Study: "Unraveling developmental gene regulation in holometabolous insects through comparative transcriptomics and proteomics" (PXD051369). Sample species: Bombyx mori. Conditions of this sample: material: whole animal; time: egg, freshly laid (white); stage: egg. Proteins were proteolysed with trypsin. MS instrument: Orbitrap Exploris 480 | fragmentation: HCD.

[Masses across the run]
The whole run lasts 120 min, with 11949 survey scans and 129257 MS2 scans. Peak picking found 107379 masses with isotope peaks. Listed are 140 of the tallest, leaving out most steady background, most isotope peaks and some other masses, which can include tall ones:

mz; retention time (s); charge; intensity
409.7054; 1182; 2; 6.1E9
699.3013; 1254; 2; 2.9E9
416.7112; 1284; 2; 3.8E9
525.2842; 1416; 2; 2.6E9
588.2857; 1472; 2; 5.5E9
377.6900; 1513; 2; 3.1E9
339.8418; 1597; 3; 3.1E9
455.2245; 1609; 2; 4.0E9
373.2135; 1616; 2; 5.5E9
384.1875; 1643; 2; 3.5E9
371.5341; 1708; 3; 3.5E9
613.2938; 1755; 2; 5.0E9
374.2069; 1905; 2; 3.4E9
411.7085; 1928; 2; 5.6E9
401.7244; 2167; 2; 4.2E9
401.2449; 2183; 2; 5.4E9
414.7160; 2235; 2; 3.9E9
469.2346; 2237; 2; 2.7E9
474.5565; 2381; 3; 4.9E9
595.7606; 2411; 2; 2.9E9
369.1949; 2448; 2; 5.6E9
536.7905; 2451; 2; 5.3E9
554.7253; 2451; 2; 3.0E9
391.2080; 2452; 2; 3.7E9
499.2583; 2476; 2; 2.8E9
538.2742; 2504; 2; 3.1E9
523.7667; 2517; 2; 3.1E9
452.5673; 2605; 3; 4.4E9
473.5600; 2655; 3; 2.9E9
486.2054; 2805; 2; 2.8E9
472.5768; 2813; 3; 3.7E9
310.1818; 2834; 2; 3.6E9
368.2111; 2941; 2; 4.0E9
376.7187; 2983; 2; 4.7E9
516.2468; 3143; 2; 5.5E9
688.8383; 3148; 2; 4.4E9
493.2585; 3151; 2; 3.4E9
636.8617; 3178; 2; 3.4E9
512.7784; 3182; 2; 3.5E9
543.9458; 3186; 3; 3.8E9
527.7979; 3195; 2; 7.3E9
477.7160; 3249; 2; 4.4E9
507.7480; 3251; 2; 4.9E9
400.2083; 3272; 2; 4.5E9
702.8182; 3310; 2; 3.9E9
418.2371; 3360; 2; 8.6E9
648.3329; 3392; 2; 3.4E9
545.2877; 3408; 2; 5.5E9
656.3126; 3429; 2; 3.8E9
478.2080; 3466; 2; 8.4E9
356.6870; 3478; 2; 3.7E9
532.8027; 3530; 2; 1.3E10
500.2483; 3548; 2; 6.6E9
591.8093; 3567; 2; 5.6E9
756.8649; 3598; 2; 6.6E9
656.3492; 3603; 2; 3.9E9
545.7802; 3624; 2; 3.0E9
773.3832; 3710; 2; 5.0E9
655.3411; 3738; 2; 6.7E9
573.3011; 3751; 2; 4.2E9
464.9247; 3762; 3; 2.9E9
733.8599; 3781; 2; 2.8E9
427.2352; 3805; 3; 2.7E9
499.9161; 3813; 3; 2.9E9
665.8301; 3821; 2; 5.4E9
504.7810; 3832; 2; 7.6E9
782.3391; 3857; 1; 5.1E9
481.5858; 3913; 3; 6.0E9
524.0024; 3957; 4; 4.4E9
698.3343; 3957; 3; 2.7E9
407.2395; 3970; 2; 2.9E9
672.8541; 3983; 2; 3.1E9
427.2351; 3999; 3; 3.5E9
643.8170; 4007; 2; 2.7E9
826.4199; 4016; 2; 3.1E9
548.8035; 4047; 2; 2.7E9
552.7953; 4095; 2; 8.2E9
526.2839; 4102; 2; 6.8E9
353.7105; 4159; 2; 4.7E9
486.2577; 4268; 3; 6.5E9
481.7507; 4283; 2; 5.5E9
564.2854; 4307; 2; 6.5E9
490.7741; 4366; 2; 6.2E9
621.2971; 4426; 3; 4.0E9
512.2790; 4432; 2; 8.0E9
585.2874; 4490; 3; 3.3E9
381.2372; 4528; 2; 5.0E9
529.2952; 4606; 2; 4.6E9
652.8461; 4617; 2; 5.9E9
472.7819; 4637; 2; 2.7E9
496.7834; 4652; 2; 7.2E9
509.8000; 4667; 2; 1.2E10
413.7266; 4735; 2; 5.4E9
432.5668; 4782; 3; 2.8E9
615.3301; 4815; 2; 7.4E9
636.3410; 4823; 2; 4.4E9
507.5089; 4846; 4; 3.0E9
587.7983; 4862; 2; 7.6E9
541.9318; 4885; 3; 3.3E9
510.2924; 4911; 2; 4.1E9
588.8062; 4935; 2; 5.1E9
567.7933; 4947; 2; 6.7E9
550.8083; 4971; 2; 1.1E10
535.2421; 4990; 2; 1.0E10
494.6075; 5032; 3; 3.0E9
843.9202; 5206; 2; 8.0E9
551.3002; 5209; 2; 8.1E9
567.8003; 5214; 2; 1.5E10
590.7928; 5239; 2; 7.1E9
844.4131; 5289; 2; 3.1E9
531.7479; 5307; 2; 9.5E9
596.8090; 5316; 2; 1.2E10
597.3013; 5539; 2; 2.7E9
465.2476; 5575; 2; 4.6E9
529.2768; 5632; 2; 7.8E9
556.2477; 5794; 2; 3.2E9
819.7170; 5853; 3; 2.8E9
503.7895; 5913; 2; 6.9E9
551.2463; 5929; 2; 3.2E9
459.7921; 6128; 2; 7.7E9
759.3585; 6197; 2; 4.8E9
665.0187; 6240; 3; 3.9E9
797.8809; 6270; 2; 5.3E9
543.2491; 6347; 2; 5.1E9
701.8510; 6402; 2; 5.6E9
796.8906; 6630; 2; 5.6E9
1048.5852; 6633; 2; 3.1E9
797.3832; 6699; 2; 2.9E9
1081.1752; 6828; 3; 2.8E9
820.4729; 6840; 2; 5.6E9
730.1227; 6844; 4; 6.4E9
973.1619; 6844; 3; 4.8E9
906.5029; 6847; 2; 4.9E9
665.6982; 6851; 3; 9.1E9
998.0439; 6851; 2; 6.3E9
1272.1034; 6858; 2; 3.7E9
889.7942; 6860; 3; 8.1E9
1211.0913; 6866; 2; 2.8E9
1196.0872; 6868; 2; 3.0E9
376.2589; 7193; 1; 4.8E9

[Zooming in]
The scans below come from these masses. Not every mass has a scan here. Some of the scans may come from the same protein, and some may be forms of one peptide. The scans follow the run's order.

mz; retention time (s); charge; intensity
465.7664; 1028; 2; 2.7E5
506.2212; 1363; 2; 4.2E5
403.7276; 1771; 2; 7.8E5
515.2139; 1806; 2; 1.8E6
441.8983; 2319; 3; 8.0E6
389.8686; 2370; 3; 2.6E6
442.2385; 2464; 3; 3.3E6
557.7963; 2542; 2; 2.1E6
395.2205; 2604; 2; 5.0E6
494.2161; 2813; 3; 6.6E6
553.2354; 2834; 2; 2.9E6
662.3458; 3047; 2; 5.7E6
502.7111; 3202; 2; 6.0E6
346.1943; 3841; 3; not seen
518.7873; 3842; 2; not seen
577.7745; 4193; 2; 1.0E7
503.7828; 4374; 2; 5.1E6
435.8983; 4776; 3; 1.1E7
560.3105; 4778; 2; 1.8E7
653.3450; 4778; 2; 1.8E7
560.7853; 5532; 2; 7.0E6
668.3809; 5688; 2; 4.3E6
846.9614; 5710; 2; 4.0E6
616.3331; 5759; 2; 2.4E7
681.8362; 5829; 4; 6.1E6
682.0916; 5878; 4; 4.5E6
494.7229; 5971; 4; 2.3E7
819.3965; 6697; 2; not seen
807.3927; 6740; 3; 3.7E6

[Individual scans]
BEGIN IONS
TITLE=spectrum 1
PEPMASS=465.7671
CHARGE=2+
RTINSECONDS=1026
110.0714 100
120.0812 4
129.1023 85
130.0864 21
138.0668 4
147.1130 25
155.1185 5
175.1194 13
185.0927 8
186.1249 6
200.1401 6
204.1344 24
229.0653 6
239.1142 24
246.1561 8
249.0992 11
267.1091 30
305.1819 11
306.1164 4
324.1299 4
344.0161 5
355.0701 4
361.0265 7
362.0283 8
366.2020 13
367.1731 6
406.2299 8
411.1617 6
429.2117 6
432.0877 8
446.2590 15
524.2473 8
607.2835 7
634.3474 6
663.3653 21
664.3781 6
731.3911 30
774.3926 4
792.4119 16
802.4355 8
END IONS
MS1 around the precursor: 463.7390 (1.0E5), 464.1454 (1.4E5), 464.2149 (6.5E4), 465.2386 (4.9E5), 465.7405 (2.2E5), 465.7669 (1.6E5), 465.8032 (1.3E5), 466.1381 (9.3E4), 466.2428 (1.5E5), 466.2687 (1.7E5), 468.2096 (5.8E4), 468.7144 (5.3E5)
Ions assigned: y1-H2O 129.1023 | y1-NH3 130.0864 | y1 147.1130 | b2 200.1401 | y7++ 366.2020 | y4 446.2590 | y6 634.3474 | y7 731.3911 | y8 802.4355
First choice: KAPSTPTTK (99%)
Probable second peptide in the scan: HEGSLTTGK (2+, m/z 465.24): y2 204.1344 | b2 267.1091 | y3 305.1819 | b3 324.1299 | y4 406.2299 | b4 411.1617 | b5 524.2473 | y7 663.3653 | y8 792.4119

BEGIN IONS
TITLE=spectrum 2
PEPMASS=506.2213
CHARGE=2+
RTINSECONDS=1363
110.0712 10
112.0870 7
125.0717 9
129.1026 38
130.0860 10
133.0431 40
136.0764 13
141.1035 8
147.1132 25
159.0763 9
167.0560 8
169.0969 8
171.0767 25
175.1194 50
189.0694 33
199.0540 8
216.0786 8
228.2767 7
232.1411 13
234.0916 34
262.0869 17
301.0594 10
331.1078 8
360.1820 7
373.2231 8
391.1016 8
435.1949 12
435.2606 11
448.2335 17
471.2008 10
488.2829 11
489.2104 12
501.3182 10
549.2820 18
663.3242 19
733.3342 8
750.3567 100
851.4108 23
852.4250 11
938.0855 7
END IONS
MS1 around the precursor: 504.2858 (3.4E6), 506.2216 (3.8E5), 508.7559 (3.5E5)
Ions assigned: immonium R-NH3 112.0870 | a1 133.0431 | y1 175.1194 | a2 234.0916 | b2 262.0869 | b3-H2O 331.1078 | y3 448.2335 | internal NTC(+57.02)L 489.2104 | y4 549.2820 | y5 663.3242 | y6-NH3 733.3342 | y6 750.3567 | y7 851.4108
First choice: C(+57.02)TSNTC(+57.02)LR (99%)

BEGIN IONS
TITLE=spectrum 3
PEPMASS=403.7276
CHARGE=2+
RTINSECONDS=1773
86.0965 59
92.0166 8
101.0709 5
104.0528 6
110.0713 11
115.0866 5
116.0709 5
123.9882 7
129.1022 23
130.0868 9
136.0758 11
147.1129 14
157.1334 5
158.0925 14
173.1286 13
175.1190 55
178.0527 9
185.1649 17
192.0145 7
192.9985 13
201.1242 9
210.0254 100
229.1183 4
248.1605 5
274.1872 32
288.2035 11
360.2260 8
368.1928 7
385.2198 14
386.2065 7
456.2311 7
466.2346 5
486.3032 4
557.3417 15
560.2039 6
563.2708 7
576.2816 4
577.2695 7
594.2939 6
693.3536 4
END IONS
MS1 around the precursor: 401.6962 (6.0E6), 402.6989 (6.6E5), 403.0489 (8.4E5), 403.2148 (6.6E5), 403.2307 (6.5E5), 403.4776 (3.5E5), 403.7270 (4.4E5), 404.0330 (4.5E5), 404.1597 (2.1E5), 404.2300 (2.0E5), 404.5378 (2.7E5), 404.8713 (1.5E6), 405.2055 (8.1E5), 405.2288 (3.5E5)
Ions assigned: immonium L/I 86.0965 | immonium Q 101.0709 | immonium M 104.0528 | y1-H2O 129.1022 | y1-NH3 130.0868 | y1 147.1129 | a2 185.1649 | y2 248.1605 | y4 466.2346 | y5-H2O 576.2816 | y5-NH3 577.2695 | y5 594.2939 | y6 693.3536
First choice: LVQSMTK (99%)

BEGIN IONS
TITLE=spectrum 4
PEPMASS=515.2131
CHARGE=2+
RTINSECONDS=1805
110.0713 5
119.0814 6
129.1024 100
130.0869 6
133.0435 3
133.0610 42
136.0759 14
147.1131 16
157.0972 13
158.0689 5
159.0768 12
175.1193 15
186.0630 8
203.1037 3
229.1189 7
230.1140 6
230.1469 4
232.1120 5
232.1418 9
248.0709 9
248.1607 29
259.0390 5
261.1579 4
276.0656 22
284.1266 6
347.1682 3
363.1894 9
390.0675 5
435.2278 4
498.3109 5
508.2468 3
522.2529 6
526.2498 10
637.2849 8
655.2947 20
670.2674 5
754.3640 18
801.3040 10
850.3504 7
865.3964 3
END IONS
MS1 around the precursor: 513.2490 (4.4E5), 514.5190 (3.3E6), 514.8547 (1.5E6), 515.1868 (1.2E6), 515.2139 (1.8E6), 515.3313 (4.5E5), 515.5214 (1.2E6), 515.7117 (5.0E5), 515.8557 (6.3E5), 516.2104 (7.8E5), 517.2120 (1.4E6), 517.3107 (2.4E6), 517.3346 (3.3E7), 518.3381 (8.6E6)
Ions assigned: y1-H2O 129.1024 | y1-NH3 130.0869 | immonium C(cam) 133.0435 | immonium Y 136.0759 | y1 147.1131 | a2 248.0709 | y2 248.1607 | b2 276.0656 | y3 363.1894 | y4-H2O 508.2468 | y4 526.2498 | y5-H2O 637.2849 | y5 655.2947 | y6 754.3640
First choice: DC(+57.02)VEYDTK (99%)

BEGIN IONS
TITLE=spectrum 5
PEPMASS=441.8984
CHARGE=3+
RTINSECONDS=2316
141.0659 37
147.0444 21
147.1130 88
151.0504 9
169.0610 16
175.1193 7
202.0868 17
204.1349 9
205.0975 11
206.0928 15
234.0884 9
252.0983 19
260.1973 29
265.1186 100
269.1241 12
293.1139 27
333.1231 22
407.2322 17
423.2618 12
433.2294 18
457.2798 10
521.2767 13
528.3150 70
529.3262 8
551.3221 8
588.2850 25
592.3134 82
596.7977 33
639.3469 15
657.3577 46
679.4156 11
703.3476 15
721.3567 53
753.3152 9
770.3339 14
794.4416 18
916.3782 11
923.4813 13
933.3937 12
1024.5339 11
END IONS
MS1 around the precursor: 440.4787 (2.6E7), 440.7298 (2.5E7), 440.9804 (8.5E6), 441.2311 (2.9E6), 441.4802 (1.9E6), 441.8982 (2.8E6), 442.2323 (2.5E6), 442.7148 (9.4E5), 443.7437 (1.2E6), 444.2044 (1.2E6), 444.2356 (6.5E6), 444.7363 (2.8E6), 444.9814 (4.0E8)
Ions assigned: y1 175.1193
First choice: HPALQTQEIMR (50%)

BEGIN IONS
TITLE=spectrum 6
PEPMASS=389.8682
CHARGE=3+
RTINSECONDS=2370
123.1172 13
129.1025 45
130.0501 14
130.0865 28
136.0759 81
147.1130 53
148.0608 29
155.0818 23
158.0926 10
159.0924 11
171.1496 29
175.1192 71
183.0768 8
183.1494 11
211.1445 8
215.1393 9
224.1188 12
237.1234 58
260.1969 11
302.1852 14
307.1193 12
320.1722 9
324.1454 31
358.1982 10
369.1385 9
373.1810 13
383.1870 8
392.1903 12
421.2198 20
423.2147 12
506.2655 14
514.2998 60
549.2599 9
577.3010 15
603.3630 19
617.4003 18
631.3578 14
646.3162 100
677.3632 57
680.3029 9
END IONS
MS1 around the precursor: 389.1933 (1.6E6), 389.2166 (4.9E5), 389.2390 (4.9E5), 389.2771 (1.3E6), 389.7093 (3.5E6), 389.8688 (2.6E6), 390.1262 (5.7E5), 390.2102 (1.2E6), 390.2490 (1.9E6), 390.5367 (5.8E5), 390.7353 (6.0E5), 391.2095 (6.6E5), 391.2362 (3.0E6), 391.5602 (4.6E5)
Ions assigned: y1-NH3 158.0926 | immonium W 159.0924 | a2 171.1496 | y1 175.1192 | y7-H2O++ 383.1870 | y7++ 392.1903 | internal VWH 423.2147 | y5 549.2599 | y6 646.3162
First choice: VVWHPSGTER (90%)

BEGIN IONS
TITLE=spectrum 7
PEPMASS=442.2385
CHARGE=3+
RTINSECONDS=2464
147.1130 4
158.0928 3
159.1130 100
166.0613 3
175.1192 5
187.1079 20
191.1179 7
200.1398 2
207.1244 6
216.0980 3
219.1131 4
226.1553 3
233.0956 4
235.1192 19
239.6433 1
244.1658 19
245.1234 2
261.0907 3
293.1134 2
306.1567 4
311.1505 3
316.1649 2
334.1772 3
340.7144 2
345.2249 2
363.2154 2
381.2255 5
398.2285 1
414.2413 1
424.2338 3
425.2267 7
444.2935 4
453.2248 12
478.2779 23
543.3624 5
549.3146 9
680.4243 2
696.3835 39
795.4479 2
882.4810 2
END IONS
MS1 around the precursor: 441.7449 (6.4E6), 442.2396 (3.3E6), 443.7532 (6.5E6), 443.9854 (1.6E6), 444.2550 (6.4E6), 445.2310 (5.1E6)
Ions assigned: nothing assigned
First choice: no peptide assigned

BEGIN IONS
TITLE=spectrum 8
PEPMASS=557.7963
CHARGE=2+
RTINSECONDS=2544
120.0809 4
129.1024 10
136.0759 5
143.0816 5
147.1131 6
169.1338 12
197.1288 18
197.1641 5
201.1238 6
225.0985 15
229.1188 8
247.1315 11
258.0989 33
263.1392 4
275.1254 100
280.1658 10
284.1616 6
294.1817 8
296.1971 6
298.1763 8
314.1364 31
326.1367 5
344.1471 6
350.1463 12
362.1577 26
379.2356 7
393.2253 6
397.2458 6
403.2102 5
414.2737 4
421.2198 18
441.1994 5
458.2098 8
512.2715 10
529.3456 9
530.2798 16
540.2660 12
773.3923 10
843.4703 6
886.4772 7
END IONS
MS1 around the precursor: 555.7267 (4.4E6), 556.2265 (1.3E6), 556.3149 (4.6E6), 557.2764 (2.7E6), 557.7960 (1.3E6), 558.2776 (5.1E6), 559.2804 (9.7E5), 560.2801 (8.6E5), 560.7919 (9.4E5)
Ions assigned: y1-H2O 129.1024 | y1 147.1131 | a2 201.1238 | b2 229.1188 | y7 773.3923 | y8 886.4772
First choice: VEINQVGNNK (70%)

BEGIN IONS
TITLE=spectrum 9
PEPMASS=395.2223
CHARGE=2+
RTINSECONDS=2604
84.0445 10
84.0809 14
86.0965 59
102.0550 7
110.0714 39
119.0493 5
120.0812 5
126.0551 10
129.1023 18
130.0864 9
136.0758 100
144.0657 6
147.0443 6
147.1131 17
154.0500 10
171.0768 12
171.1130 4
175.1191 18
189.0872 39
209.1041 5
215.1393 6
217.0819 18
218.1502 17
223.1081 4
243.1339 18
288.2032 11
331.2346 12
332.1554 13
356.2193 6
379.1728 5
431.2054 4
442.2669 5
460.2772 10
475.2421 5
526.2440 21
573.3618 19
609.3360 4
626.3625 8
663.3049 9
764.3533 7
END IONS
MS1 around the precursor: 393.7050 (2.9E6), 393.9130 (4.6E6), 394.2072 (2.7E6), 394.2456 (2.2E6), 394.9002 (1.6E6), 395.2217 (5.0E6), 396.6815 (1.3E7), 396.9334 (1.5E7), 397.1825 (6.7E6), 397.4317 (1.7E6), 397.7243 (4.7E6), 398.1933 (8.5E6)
Ions assigned: immonium E-H2O 84.0445 | immonium K-NH3 84.0809 | immonium L/I 86.0965 | immonium E 102.0550 | y1-H2O 129.1023 | y1-NH3 130.0864 | y1 147.1131 | a2 189.0872 | b2 217.0819 | y2 218.1502 | y3 331.2346 | internal IEL 356.2193 | y4-H2O 442.2669 | y4 460.2772 | y5 573.3618
First choice: SEIELAK (99%)

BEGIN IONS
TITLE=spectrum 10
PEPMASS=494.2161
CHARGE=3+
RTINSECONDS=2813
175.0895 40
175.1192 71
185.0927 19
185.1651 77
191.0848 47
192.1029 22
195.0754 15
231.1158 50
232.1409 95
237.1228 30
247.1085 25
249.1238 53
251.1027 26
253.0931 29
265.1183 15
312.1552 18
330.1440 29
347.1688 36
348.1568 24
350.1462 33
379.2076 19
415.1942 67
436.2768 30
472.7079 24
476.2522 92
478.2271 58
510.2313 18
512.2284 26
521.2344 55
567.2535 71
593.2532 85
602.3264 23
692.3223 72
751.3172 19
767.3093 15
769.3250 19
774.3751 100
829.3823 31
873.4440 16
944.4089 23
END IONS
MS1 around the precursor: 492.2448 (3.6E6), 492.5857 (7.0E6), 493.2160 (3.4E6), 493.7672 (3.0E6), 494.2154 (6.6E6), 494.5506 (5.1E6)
Ions assigned: y1 175.1192 | a2 249.1238 | internal PDH 350.1462 | y7++ 415.1942 | y8++ 472.7079 | y4 478.2271 | y9-H2O++ 512.2284 | y9++ 521.2344 | y5 593.2532 | y6 692.3223 | y7 829.3823 | y8 944.4089
First choice: EFYPDHVDSSER (99%)

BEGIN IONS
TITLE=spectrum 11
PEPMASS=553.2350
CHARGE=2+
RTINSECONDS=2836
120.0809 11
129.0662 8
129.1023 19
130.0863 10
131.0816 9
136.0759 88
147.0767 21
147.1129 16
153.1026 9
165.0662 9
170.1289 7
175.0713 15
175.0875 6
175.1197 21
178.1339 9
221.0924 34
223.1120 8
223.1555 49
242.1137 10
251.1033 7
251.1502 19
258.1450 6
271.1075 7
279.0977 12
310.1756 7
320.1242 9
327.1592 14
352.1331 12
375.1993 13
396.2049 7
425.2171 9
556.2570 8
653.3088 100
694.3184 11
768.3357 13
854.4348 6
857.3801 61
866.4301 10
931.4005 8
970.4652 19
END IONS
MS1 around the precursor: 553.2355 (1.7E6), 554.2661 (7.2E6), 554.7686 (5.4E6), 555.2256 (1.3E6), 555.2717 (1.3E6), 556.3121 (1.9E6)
Ions assigned: immonium Y 136.0759 | a2 147.0767 | b2 175.0713 | y1 175.1197 | internal SY 251.1033 | internal YD 279.0977 | b3-H2O 320.1242 | y5++ 327.1592 | y3 425.2171 | y4 556.2570 | y5 653.3088 | y6 768.3357 | y7 931.4005
First choice: SSYDPMYSR (99%)

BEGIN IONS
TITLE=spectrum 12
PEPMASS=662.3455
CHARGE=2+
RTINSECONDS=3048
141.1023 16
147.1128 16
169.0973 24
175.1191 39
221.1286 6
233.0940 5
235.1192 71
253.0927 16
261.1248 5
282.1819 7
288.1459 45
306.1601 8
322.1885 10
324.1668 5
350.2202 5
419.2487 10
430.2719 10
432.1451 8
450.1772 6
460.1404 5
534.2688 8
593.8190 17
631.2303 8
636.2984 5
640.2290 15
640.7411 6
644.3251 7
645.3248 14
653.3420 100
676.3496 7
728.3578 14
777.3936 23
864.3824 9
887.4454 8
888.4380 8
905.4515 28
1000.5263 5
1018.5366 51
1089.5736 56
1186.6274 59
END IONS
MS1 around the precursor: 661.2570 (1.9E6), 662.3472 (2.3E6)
Ions assigned: internal PA-CO 141.1023 | internal PA 169.0973 | y1 175.1191 | b2 235.1192 | internal PAL 282.1819 | b3-H2O 288.1459 | b3 306.1601 | y3 419.2487 | y10++ 593.8190 | p-H2O++ 653.3420 | y5 676.3496 | y6 777.3936 | b8-H2O 887.4454 | b8-NH3 888.4380 | b8 905.4515 | b9-H2O 1000.5263 | b9 1018.5366 | y9 1089.5736 | y10 1186.6274
First choice: HPALQTQEIMR (99%)

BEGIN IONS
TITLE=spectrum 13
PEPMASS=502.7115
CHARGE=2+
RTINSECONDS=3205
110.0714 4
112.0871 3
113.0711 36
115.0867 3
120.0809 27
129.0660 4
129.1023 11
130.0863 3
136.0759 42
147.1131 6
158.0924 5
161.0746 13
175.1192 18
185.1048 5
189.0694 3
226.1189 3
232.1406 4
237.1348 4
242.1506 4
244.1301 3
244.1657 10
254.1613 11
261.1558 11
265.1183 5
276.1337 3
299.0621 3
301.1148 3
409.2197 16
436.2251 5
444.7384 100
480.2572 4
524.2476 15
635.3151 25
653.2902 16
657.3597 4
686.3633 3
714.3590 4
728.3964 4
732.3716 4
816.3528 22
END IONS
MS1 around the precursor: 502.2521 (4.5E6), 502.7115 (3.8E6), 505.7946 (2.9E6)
Ions assigned: immonium R-NH3 112.0871 | immonium F 120.0809 | immonium Y 136.0759 | y1-NH3 158.0924 | a2 161.0746 | y1 175.1192 | b2 189.0694 | y3 409.2197 | y4 524.2476 | y5 653.2902 | y6 816.3528
First choice: GMYEDFSR (99%)

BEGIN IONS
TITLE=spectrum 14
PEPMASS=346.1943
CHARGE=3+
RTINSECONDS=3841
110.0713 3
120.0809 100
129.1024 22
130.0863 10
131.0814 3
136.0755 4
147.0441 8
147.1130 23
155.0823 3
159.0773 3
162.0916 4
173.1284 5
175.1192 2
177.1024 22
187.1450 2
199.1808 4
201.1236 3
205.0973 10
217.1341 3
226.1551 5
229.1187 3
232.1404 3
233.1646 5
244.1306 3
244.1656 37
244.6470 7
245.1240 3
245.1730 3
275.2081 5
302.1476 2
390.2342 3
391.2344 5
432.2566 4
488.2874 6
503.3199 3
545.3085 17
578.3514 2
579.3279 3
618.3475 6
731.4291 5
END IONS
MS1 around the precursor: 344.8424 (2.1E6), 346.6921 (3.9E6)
Ions assigned: immonium F 120.0809 | y1-H2O 129.1024 | y1-NH3 130.0863 | a2 131.0814 | y1 147.1130 | b2 159.0773 | internal GF-CO 177.1024 | internal LD-CO 201.1236 | internal GF 205.0973 | internal LD 229.1187 | internal DK 244.1306 | y2 275.2081 | y3 390.2342 | y4 503.3199 | y5 618.3475 | y6 731.4291
First choice: TGFLDLDKK (99%)

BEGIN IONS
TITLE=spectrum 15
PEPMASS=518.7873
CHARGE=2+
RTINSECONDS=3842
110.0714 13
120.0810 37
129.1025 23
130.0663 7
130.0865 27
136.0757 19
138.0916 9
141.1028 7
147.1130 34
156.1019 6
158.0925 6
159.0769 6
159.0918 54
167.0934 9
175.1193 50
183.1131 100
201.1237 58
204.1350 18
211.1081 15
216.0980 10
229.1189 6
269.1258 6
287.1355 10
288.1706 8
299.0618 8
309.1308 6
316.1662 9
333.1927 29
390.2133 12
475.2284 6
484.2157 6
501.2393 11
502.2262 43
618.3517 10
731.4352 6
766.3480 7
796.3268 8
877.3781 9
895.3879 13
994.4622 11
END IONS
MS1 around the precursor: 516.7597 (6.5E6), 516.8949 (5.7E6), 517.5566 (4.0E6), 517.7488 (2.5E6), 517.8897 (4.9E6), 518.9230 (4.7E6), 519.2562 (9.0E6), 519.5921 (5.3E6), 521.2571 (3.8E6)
The same neutral mass as scan 14, at another charge and at about the same time. Shared peaks include scan 14's b2, y1, y5 and y6.
Ions assigned: immonium F 120.0810 | y1-H2O 129.1025 | y1-NH3 130.0865 | y1 147.1130 | b2 159.0769 | y5 618.3517 | y6 731.4352
First choice: TGFLDLDKK (80%)

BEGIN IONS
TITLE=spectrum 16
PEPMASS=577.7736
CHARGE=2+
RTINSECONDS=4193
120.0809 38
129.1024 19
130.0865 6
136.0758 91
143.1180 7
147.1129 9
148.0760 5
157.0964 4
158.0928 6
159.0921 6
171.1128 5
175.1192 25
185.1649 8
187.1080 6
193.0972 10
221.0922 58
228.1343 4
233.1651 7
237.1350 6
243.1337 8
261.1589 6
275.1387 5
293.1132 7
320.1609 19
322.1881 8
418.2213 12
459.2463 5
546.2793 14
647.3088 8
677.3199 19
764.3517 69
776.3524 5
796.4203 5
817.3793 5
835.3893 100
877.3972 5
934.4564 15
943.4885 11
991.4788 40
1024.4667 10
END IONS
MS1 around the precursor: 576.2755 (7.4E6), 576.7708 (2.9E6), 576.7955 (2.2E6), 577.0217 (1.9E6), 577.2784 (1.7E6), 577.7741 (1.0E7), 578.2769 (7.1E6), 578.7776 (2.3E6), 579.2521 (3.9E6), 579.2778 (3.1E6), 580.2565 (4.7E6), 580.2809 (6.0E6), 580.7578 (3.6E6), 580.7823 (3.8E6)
Ions assigned: internal GV-CO 129.1024 | immonium Y 136.0758 | internal VA-CO 143.1180 | internal GV 157.0964 | y1-NH3 158.0928 | immonium W 159.0921 | internal VA 171.1128 | y1 175.1192 | a2 193.0972 | b2 221.0922 | internal GVA 228.1343 | b3 320.1609 | y3 418.2213 | y4 546.2793 | y5 677.3199 | y6 764.3517 | y7-H2O 817.3793 | y7 835.3893 | y8 934.4564 | y9 991.4788
First choice: YGVASMQGWR (99%)

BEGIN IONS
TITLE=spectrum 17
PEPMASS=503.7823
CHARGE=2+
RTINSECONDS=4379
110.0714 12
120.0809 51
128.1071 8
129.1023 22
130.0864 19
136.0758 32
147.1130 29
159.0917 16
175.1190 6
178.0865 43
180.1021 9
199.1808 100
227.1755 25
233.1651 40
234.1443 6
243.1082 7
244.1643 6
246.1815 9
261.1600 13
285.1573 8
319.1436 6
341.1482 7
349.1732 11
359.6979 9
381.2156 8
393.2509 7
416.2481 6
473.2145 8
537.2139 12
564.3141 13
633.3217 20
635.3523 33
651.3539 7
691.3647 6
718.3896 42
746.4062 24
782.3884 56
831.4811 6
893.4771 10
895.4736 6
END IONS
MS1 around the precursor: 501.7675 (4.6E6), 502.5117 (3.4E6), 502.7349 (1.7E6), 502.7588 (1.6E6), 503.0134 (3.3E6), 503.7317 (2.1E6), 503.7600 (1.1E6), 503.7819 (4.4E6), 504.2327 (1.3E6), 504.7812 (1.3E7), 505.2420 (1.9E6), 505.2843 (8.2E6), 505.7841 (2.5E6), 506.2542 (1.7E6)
Ions assigned: immonium F 120.0809 | y1-H2O 129.1023 | y1-NH3 130.0864 | y1 147.1130 | a2 233.1651 | b2 261.1600 | internal IGN 285.1573 | y3 349.1732 | y6 633.3217 | y7 746.4062 | y8 893.4771
First choice: IFIGNLSDK (99%)

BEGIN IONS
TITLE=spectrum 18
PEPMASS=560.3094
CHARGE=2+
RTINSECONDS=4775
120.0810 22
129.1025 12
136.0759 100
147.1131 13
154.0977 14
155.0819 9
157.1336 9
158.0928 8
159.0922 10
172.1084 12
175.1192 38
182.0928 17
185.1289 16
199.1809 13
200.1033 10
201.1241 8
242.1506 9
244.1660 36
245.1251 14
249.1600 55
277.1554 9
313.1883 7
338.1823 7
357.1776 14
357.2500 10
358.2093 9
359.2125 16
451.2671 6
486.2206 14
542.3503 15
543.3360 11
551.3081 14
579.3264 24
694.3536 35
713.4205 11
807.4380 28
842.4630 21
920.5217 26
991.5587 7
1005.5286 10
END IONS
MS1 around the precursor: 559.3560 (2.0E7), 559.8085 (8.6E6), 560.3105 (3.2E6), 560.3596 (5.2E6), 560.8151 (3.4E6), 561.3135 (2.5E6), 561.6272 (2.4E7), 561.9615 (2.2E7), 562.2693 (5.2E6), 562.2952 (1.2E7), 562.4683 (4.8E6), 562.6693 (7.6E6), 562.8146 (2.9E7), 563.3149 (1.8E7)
Ions assigned: immonium Y 136.0759 | internal AL-CO 157.1336 | y1-NH3 158.0928 | a2 172.1084 | y1 175.1192 | b2-H2O 182.0928 | internal AL 185.1289 | b2 200.1033 | internal QI 242.1506 | internal IY-CO 249.1600 | internal IY 277.1554 | b3 313.1883 | y2 338.1823 | internal LDQ 357.1776 | y3 451.2671 | p-H2O++ 551.3081 | y4 579.3264 | y5 694.3536 | y6 807.4380 | y7 920.5217 | y8 991.5587
First choice: QALLDQIYR (99%)

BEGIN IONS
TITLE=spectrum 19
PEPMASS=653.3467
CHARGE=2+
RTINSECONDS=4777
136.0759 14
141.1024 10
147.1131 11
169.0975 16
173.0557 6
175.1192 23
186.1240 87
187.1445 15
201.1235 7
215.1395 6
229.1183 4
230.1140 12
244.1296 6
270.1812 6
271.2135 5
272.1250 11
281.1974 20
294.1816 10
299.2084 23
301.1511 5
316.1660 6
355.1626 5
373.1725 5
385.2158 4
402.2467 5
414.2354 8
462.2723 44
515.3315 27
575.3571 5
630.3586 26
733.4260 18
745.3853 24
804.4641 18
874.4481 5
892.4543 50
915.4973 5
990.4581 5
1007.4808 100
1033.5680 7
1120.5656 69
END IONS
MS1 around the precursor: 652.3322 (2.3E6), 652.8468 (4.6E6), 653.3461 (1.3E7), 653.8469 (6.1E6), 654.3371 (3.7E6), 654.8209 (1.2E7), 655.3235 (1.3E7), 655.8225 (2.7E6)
Ions assigned: b2-NH3 169.0975 | y1 175.1192 | b2 186.1240 | internal ID-CO 201.1235 | internal ID 229.1183 | a3 271.2135 | b3-H2O 281.1974 | b3 299.2084 | y3-NH3 385.2158 | y3 402.2467 | b4 414.2354 | y4 515.3315 | y5 630.3586 | y6 745.3853 | y7-H2O 874.4481 | y7 892.4543 | y8-NH3 990.4581 | y8 1007.4808 | y9 1120.5656
First choice: GKIDFDDLNLR (99%)

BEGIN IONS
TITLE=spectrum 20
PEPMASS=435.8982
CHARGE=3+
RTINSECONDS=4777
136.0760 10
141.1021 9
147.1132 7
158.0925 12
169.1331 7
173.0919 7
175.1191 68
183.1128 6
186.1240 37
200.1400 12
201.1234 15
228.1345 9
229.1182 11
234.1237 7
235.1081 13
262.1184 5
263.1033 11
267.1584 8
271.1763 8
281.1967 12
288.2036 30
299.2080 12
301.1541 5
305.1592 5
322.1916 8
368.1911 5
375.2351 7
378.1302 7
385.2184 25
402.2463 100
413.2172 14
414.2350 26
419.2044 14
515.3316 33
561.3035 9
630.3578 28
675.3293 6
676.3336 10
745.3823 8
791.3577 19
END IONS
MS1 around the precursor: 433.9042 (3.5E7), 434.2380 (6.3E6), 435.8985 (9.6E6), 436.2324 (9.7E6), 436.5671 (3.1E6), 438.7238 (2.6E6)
Same neutral mass as scan 19, at another charge and at about the same time. The peaks in common include that scan's b2, b3, b4, y1, y3, y4, y5 and y6.
Ions assigned: b3-H2O++ 141.1021 | y1-NH3 158.0925 | y1 175.1191 | b2 186.1240 | internal LN-CO 200.1400 | internal ID-CO 201.1234 | internal LN 228.1345 | internal ID 229.1182 | internal DF-CO 235.1081 | internal DF 263.1033 | y2-NH3 271.1763 | b3-H2O 281.1967 | y2 288.2036 | b3 299.2080 | internal DFD 378.1302 | y3-NH3 385.2184 | y3 402.2463 | b4 414.2350 | y4 515.3316 | b5 561.3035 | y5 630.3578 | b6 676.3336 | y6 745.3823 | b7 791.3577
First choice: GKIDFDDLNLR (99%)

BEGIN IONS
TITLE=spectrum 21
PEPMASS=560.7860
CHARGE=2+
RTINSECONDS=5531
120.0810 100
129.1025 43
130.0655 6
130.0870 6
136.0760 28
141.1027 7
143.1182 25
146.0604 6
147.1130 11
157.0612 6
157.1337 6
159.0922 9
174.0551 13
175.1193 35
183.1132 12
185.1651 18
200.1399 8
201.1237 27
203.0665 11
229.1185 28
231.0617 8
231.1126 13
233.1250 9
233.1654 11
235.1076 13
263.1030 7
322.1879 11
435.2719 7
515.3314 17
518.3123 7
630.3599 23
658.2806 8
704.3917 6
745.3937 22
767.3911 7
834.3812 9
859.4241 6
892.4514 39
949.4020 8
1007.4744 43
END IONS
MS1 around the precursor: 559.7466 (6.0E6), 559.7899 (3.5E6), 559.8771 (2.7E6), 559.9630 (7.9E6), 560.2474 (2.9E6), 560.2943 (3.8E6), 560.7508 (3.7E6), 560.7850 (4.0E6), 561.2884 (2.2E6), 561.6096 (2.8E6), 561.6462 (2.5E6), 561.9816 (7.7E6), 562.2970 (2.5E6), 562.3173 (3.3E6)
Against scan 20, this peptide measures about 185.12 Da lighter. The peaks in common include that scan's y1, y4, y5 and y6. Shifted by that mass: scan 20's b4 to 229.1185 (b2 here).
Ions assigned: immonium F 120.0810 | y1 175.1193 | a2 201.1237 | internal DD-CO 203.0665 | b2 229.1185 | internal DD 231.0617 | internal DF-CO 235.1076 | internal DF 263.1030 | y4 515.3314 | y5 630.3599 | y6 745.3937 | y7 892.4514 | y8 1007.4744
First choice: IDFDDLNLR (99%)

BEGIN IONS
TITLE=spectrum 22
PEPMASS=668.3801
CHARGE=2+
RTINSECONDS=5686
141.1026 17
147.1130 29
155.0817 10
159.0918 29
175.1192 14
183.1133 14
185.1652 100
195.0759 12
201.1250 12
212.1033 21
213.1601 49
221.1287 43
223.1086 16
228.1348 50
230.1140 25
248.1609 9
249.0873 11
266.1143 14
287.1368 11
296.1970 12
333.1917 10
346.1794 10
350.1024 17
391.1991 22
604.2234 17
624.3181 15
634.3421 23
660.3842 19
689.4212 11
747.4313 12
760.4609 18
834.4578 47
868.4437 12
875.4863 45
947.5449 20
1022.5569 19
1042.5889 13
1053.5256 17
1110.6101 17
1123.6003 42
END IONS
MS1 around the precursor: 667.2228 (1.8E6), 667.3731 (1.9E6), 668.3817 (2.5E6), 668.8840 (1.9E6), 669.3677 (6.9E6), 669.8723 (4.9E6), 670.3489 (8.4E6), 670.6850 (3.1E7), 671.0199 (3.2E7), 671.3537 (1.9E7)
Ions assigned: y1 147.1130 | a2 185.1652 | b2 213.1601 | internal ATN 287.1368 | b3-H2O 296.1970 | y6 689.4212 | y7 760.4609 | y8 875.4863 | y9 1022.5569 | y10 1123.6003
First choice: LVTFDATNTLLK (99%)
Probable second peptide in the scan: LNYLSIGSELTK (2+, m/z 669.37): b2 228.1348 | y2 248.1609 | b3 391.1991 | y6 634.3421 | y7 747.4313 | y8 834.4578 | y9 947.5449 | y10 1110.6101

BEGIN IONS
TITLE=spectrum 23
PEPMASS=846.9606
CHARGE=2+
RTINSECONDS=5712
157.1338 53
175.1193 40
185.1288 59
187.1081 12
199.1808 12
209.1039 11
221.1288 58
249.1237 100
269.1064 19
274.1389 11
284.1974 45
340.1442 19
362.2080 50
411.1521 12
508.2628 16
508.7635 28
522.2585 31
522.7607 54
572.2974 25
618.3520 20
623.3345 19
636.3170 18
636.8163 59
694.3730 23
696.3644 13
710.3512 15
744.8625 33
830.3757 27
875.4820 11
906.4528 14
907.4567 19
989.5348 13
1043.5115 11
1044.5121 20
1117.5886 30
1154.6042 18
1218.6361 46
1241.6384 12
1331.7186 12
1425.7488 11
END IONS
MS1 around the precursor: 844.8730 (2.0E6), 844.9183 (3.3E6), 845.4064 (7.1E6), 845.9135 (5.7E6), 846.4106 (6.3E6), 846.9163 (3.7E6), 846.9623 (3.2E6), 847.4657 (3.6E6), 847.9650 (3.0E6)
Ions assigned: a2 221.1288 | b2 249.1237 | internal IGL 284.1974 | b3 362.2080 | y6 618.3520 | y9 875.4820 | y10 989.5348 | y12 1117.5886 | y13 1218.6361 | y14 1331.7186
First choice: TFLITGANSGIGLETAK (90%)

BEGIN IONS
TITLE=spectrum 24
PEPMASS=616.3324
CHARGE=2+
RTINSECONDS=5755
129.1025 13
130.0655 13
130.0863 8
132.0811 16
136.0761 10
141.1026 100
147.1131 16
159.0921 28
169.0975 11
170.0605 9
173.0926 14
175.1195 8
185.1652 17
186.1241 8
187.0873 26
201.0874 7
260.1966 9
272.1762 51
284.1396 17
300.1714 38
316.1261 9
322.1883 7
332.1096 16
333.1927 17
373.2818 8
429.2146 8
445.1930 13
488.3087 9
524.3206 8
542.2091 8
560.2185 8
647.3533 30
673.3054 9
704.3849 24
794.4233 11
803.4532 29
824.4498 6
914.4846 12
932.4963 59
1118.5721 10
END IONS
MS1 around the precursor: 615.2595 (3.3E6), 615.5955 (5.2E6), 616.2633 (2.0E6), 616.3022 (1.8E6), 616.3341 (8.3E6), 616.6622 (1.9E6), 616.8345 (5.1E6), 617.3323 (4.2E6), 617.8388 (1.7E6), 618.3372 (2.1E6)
Ions assigned: y1-H2O 129.1025 | y1-NH3 130.0863 | y1 147.1131 | immonium W 159.0921 | y2 260.1966 | a2 272.1762 | b2 300.1714 | internal SED 332.1096 | y3 373.2818 | b3 429.2146 | internal EVSE 445.1930 | y4 488.3087 | y6 704.3849 | y7 803.4532 | y8-H2O 914.4846 | y8 932.4963 | y9 1118.5721
First choice: LWEVSEDLIK (99%)

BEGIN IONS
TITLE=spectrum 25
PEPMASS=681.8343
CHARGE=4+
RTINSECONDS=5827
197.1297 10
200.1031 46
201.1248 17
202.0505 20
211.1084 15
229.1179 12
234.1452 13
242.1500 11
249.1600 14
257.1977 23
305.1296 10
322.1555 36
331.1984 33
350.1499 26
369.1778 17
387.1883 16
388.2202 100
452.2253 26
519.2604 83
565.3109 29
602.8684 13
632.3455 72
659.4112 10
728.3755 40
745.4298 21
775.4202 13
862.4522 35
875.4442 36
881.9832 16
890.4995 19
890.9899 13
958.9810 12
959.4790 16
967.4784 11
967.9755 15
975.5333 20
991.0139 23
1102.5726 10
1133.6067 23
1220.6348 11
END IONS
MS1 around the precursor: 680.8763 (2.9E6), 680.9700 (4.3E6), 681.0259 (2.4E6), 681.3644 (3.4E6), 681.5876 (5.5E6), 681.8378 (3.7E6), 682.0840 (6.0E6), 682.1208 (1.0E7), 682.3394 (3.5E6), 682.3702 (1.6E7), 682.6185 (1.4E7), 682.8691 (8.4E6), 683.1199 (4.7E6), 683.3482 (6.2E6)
Ions assigned: nothing assigned
First choice: unknown

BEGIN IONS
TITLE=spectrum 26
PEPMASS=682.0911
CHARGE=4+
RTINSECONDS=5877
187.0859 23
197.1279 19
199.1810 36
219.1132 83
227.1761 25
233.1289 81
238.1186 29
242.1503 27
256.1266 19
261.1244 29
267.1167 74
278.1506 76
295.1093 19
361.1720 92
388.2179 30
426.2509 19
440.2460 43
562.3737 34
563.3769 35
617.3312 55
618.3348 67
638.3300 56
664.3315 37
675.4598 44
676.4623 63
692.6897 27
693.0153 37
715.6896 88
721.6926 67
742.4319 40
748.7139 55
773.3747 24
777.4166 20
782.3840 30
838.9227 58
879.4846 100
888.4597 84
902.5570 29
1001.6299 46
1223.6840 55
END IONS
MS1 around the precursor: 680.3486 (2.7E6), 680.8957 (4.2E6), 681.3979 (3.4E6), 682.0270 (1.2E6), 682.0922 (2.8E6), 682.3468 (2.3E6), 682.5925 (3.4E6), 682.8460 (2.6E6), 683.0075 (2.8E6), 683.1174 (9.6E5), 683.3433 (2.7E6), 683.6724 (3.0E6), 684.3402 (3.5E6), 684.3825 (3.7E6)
Ions assigned: nothing assigned
First choice: unassigned

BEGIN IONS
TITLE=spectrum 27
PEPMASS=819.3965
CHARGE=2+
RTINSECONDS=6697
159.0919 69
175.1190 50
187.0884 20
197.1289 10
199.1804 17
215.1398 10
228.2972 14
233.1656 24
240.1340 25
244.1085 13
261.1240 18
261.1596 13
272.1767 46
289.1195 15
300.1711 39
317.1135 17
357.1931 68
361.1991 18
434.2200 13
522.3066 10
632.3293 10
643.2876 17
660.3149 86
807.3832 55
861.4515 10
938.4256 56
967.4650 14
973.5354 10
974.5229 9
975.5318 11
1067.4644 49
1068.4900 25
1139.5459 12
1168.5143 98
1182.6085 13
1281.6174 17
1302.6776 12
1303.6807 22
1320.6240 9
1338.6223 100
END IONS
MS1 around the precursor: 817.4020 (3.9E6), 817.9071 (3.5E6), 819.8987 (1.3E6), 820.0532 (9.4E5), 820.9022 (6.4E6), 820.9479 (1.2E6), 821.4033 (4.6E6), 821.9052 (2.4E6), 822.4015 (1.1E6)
Ions assigned: immonium W 159.0919 | y1 175.1190 | internal LT-H2O 197.1289 | internal LT 215.1398 | internal WG 244.1085 | a2 272.1767 | b2 300.1711 | b3 357.1931 | y3 434.2200 | y5-NH3 643.2876 | y5 660.3149 | y6 807.3832 | y7 938.4256 | y8 1067.4644 | y9 1168.5143 | y11 1338.6223
First choice: LWGLTEMFPEC(+57.02)VR (99%)

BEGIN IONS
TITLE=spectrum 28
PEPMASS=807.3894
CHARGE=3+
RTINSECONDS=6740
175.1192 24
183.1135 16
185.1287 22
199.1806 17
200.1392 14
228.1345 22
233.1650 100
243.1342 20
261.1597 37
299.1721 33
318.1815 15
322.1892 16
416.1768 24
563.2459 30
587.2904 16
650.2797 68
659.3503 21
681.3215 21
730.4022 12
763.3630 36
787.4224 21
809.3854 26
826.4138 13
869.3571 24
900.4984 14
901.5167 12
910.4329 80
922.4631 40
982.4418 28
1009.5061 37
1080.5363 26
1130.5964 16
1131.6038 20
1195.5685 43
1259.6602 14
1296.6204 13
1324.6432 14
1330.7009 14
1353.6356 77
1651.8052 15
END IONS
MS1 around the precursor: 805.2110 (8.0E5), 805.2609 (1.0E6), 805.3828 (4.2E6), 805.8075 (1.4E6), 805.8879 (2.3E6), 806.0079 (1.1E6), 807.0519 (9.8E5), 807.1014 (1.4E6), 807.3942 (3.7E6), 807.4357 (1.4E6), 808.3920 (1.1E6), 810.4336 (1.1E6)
Ions assigned: y1 175.1192 | y2 322.1892 | y4-NH3 563.2459 | y5 681.3215 | y6 809.3854 | b8 869.3571 | y7 922.4631 | b9 982.4418 | y9 1195.5685
First choice: VSAHC(+57.02)AENLLEC(+57.02)ILQTEEFR isolated at M+1 (90%)

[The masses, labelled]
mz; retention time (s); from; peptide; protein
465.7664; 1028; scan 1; KAPSTPTTK; lark
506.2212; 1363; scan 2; C(+57.02)TSNTC(+57.02)LR; Restnol dehydrogenase (A0A8R1WI85)
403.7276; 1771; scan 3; LVQSMTK; UBC core domain-containing protein (A0A8R2M420)
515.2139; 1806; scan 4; DC(+57.02)VEYDTK; Restnol dehydrogenase (A0A8R1WI85)
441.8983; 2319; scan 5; HPALQTQEIMR (only a guess); UBC core domain-containing protein (A0A8R2M420), if the peptide is right
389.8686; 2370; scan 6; VVWHPSGTER; UBC core domain-containing protein (A0A8R2M420)
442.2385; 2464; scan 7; unassigned; -
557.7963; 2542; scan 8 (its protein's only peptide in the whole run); VEINQVGNNK (uncertain); Uncharacterized protein (A0A8R2R0F8), if the peptide is right (rests on one peptide)
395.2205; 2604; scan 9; SEIELAK; Restnol dehydrogenase (A0A8R1WI85)
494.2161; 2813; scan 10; EFYPDHVDSSER; PPM-type phosphatase domain-containing protein (A0A8R2AJI2)
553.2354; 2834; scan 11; SSYDPMYSR; lark
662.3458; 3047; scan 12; HPALQTQEIMR; UBC core domain-containing protein (A0A8R2M420)
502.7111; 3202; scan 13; GMYEDFSR; lark
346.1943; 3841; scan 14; TGFLDLDKK; PPM-type phosphatase domain-containing protein (A0A8R2AJI2)
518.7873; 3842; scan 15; TGFLDLDKK (uncertain); PPM-type phosphatase domain-containing protein (A0A8R2AJI2), if the peptide is right
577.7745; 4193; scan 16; YGVASMQGWR; PPM-type phosphatase domain-containing protein (A0A8R2AJI2)
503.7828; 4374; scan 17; IFIGNLSDK; lark
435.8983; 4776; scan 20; GKIDFDDLNLR; Restnol dehydrogenase (A0A8R1WI85)
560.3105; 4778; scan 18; QALLDQIYR; PPM-type phosphatase domain-containing protein (A0A8R2AJI2)
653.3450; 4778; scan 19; GKIDFDDLNLR; Restnol dehydrogenase (A0A8R1WI85)
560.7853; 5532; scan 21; IDFDDLNLR; Restnol dehydrogenase (A0A8R1WI85)
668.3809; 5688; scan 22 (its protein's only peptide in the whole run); LVTFDATNTLLK; Haloacid dehalogenase (Q1HQ23) (rests on one peptide)
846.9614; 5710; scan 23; TFLITGANSGIGLETAK; Restnol dehydrogenase (A0A8R1WI85)
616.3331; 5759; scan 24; LWEVSEDLIK; Restnol dehydrogenase (A0A8R1WI85)
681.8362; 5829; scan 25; unassigned; -
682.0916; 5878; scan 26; unassigned; -
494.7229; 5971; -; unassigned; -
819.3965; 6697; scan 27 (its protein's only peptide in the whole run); LWGLTEMFPEC(+57.02)VR; Mitochondrial import receptor subunit TOM22 homolog (A0A8R2ARZ1) (rests on one peptide)
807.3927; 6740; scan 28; VSAHC(+57.02)AENLLEC(+57.02)ILQTEEFR isolated at M+1; PPM-type phosphatase domain-containing protein (A0A8R2AJI2)

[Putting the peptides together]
- Scans 1, 11, 13 and 17: 4 peptides of Lark-PA (lark, Q5I7M6). These scans cover residues 9-17, 79-87, 294-302 and 314-321 of its 343 residues.
- Scans 2, 4, 9, 19, 20, 21, 23 and 24: 7 peptides of Restnol dehydrogenase (A0A8R1WI85). These scans cover residues 33-40, 43-59, 186-203, 301-308 and 319-328 of its 333 residues.
- Scans 3, 6 and 12: 3 peptides of UBC core domain-containing protein (A0A8R2M420). These scans cover residues 60-69, 782-792 and 1239-1245 of its 1330 residues. Scan 5 may belong here too.
- Scans 10, 14, 16, 18 and 28: 5 peptides of PPM-type phosphatase domain-containing protein (A0A8R2AJI2). These scans cover residues 24-33, 67-86, 96-104 and 350-370 of its 380 residues. Scan 15 may belong here too.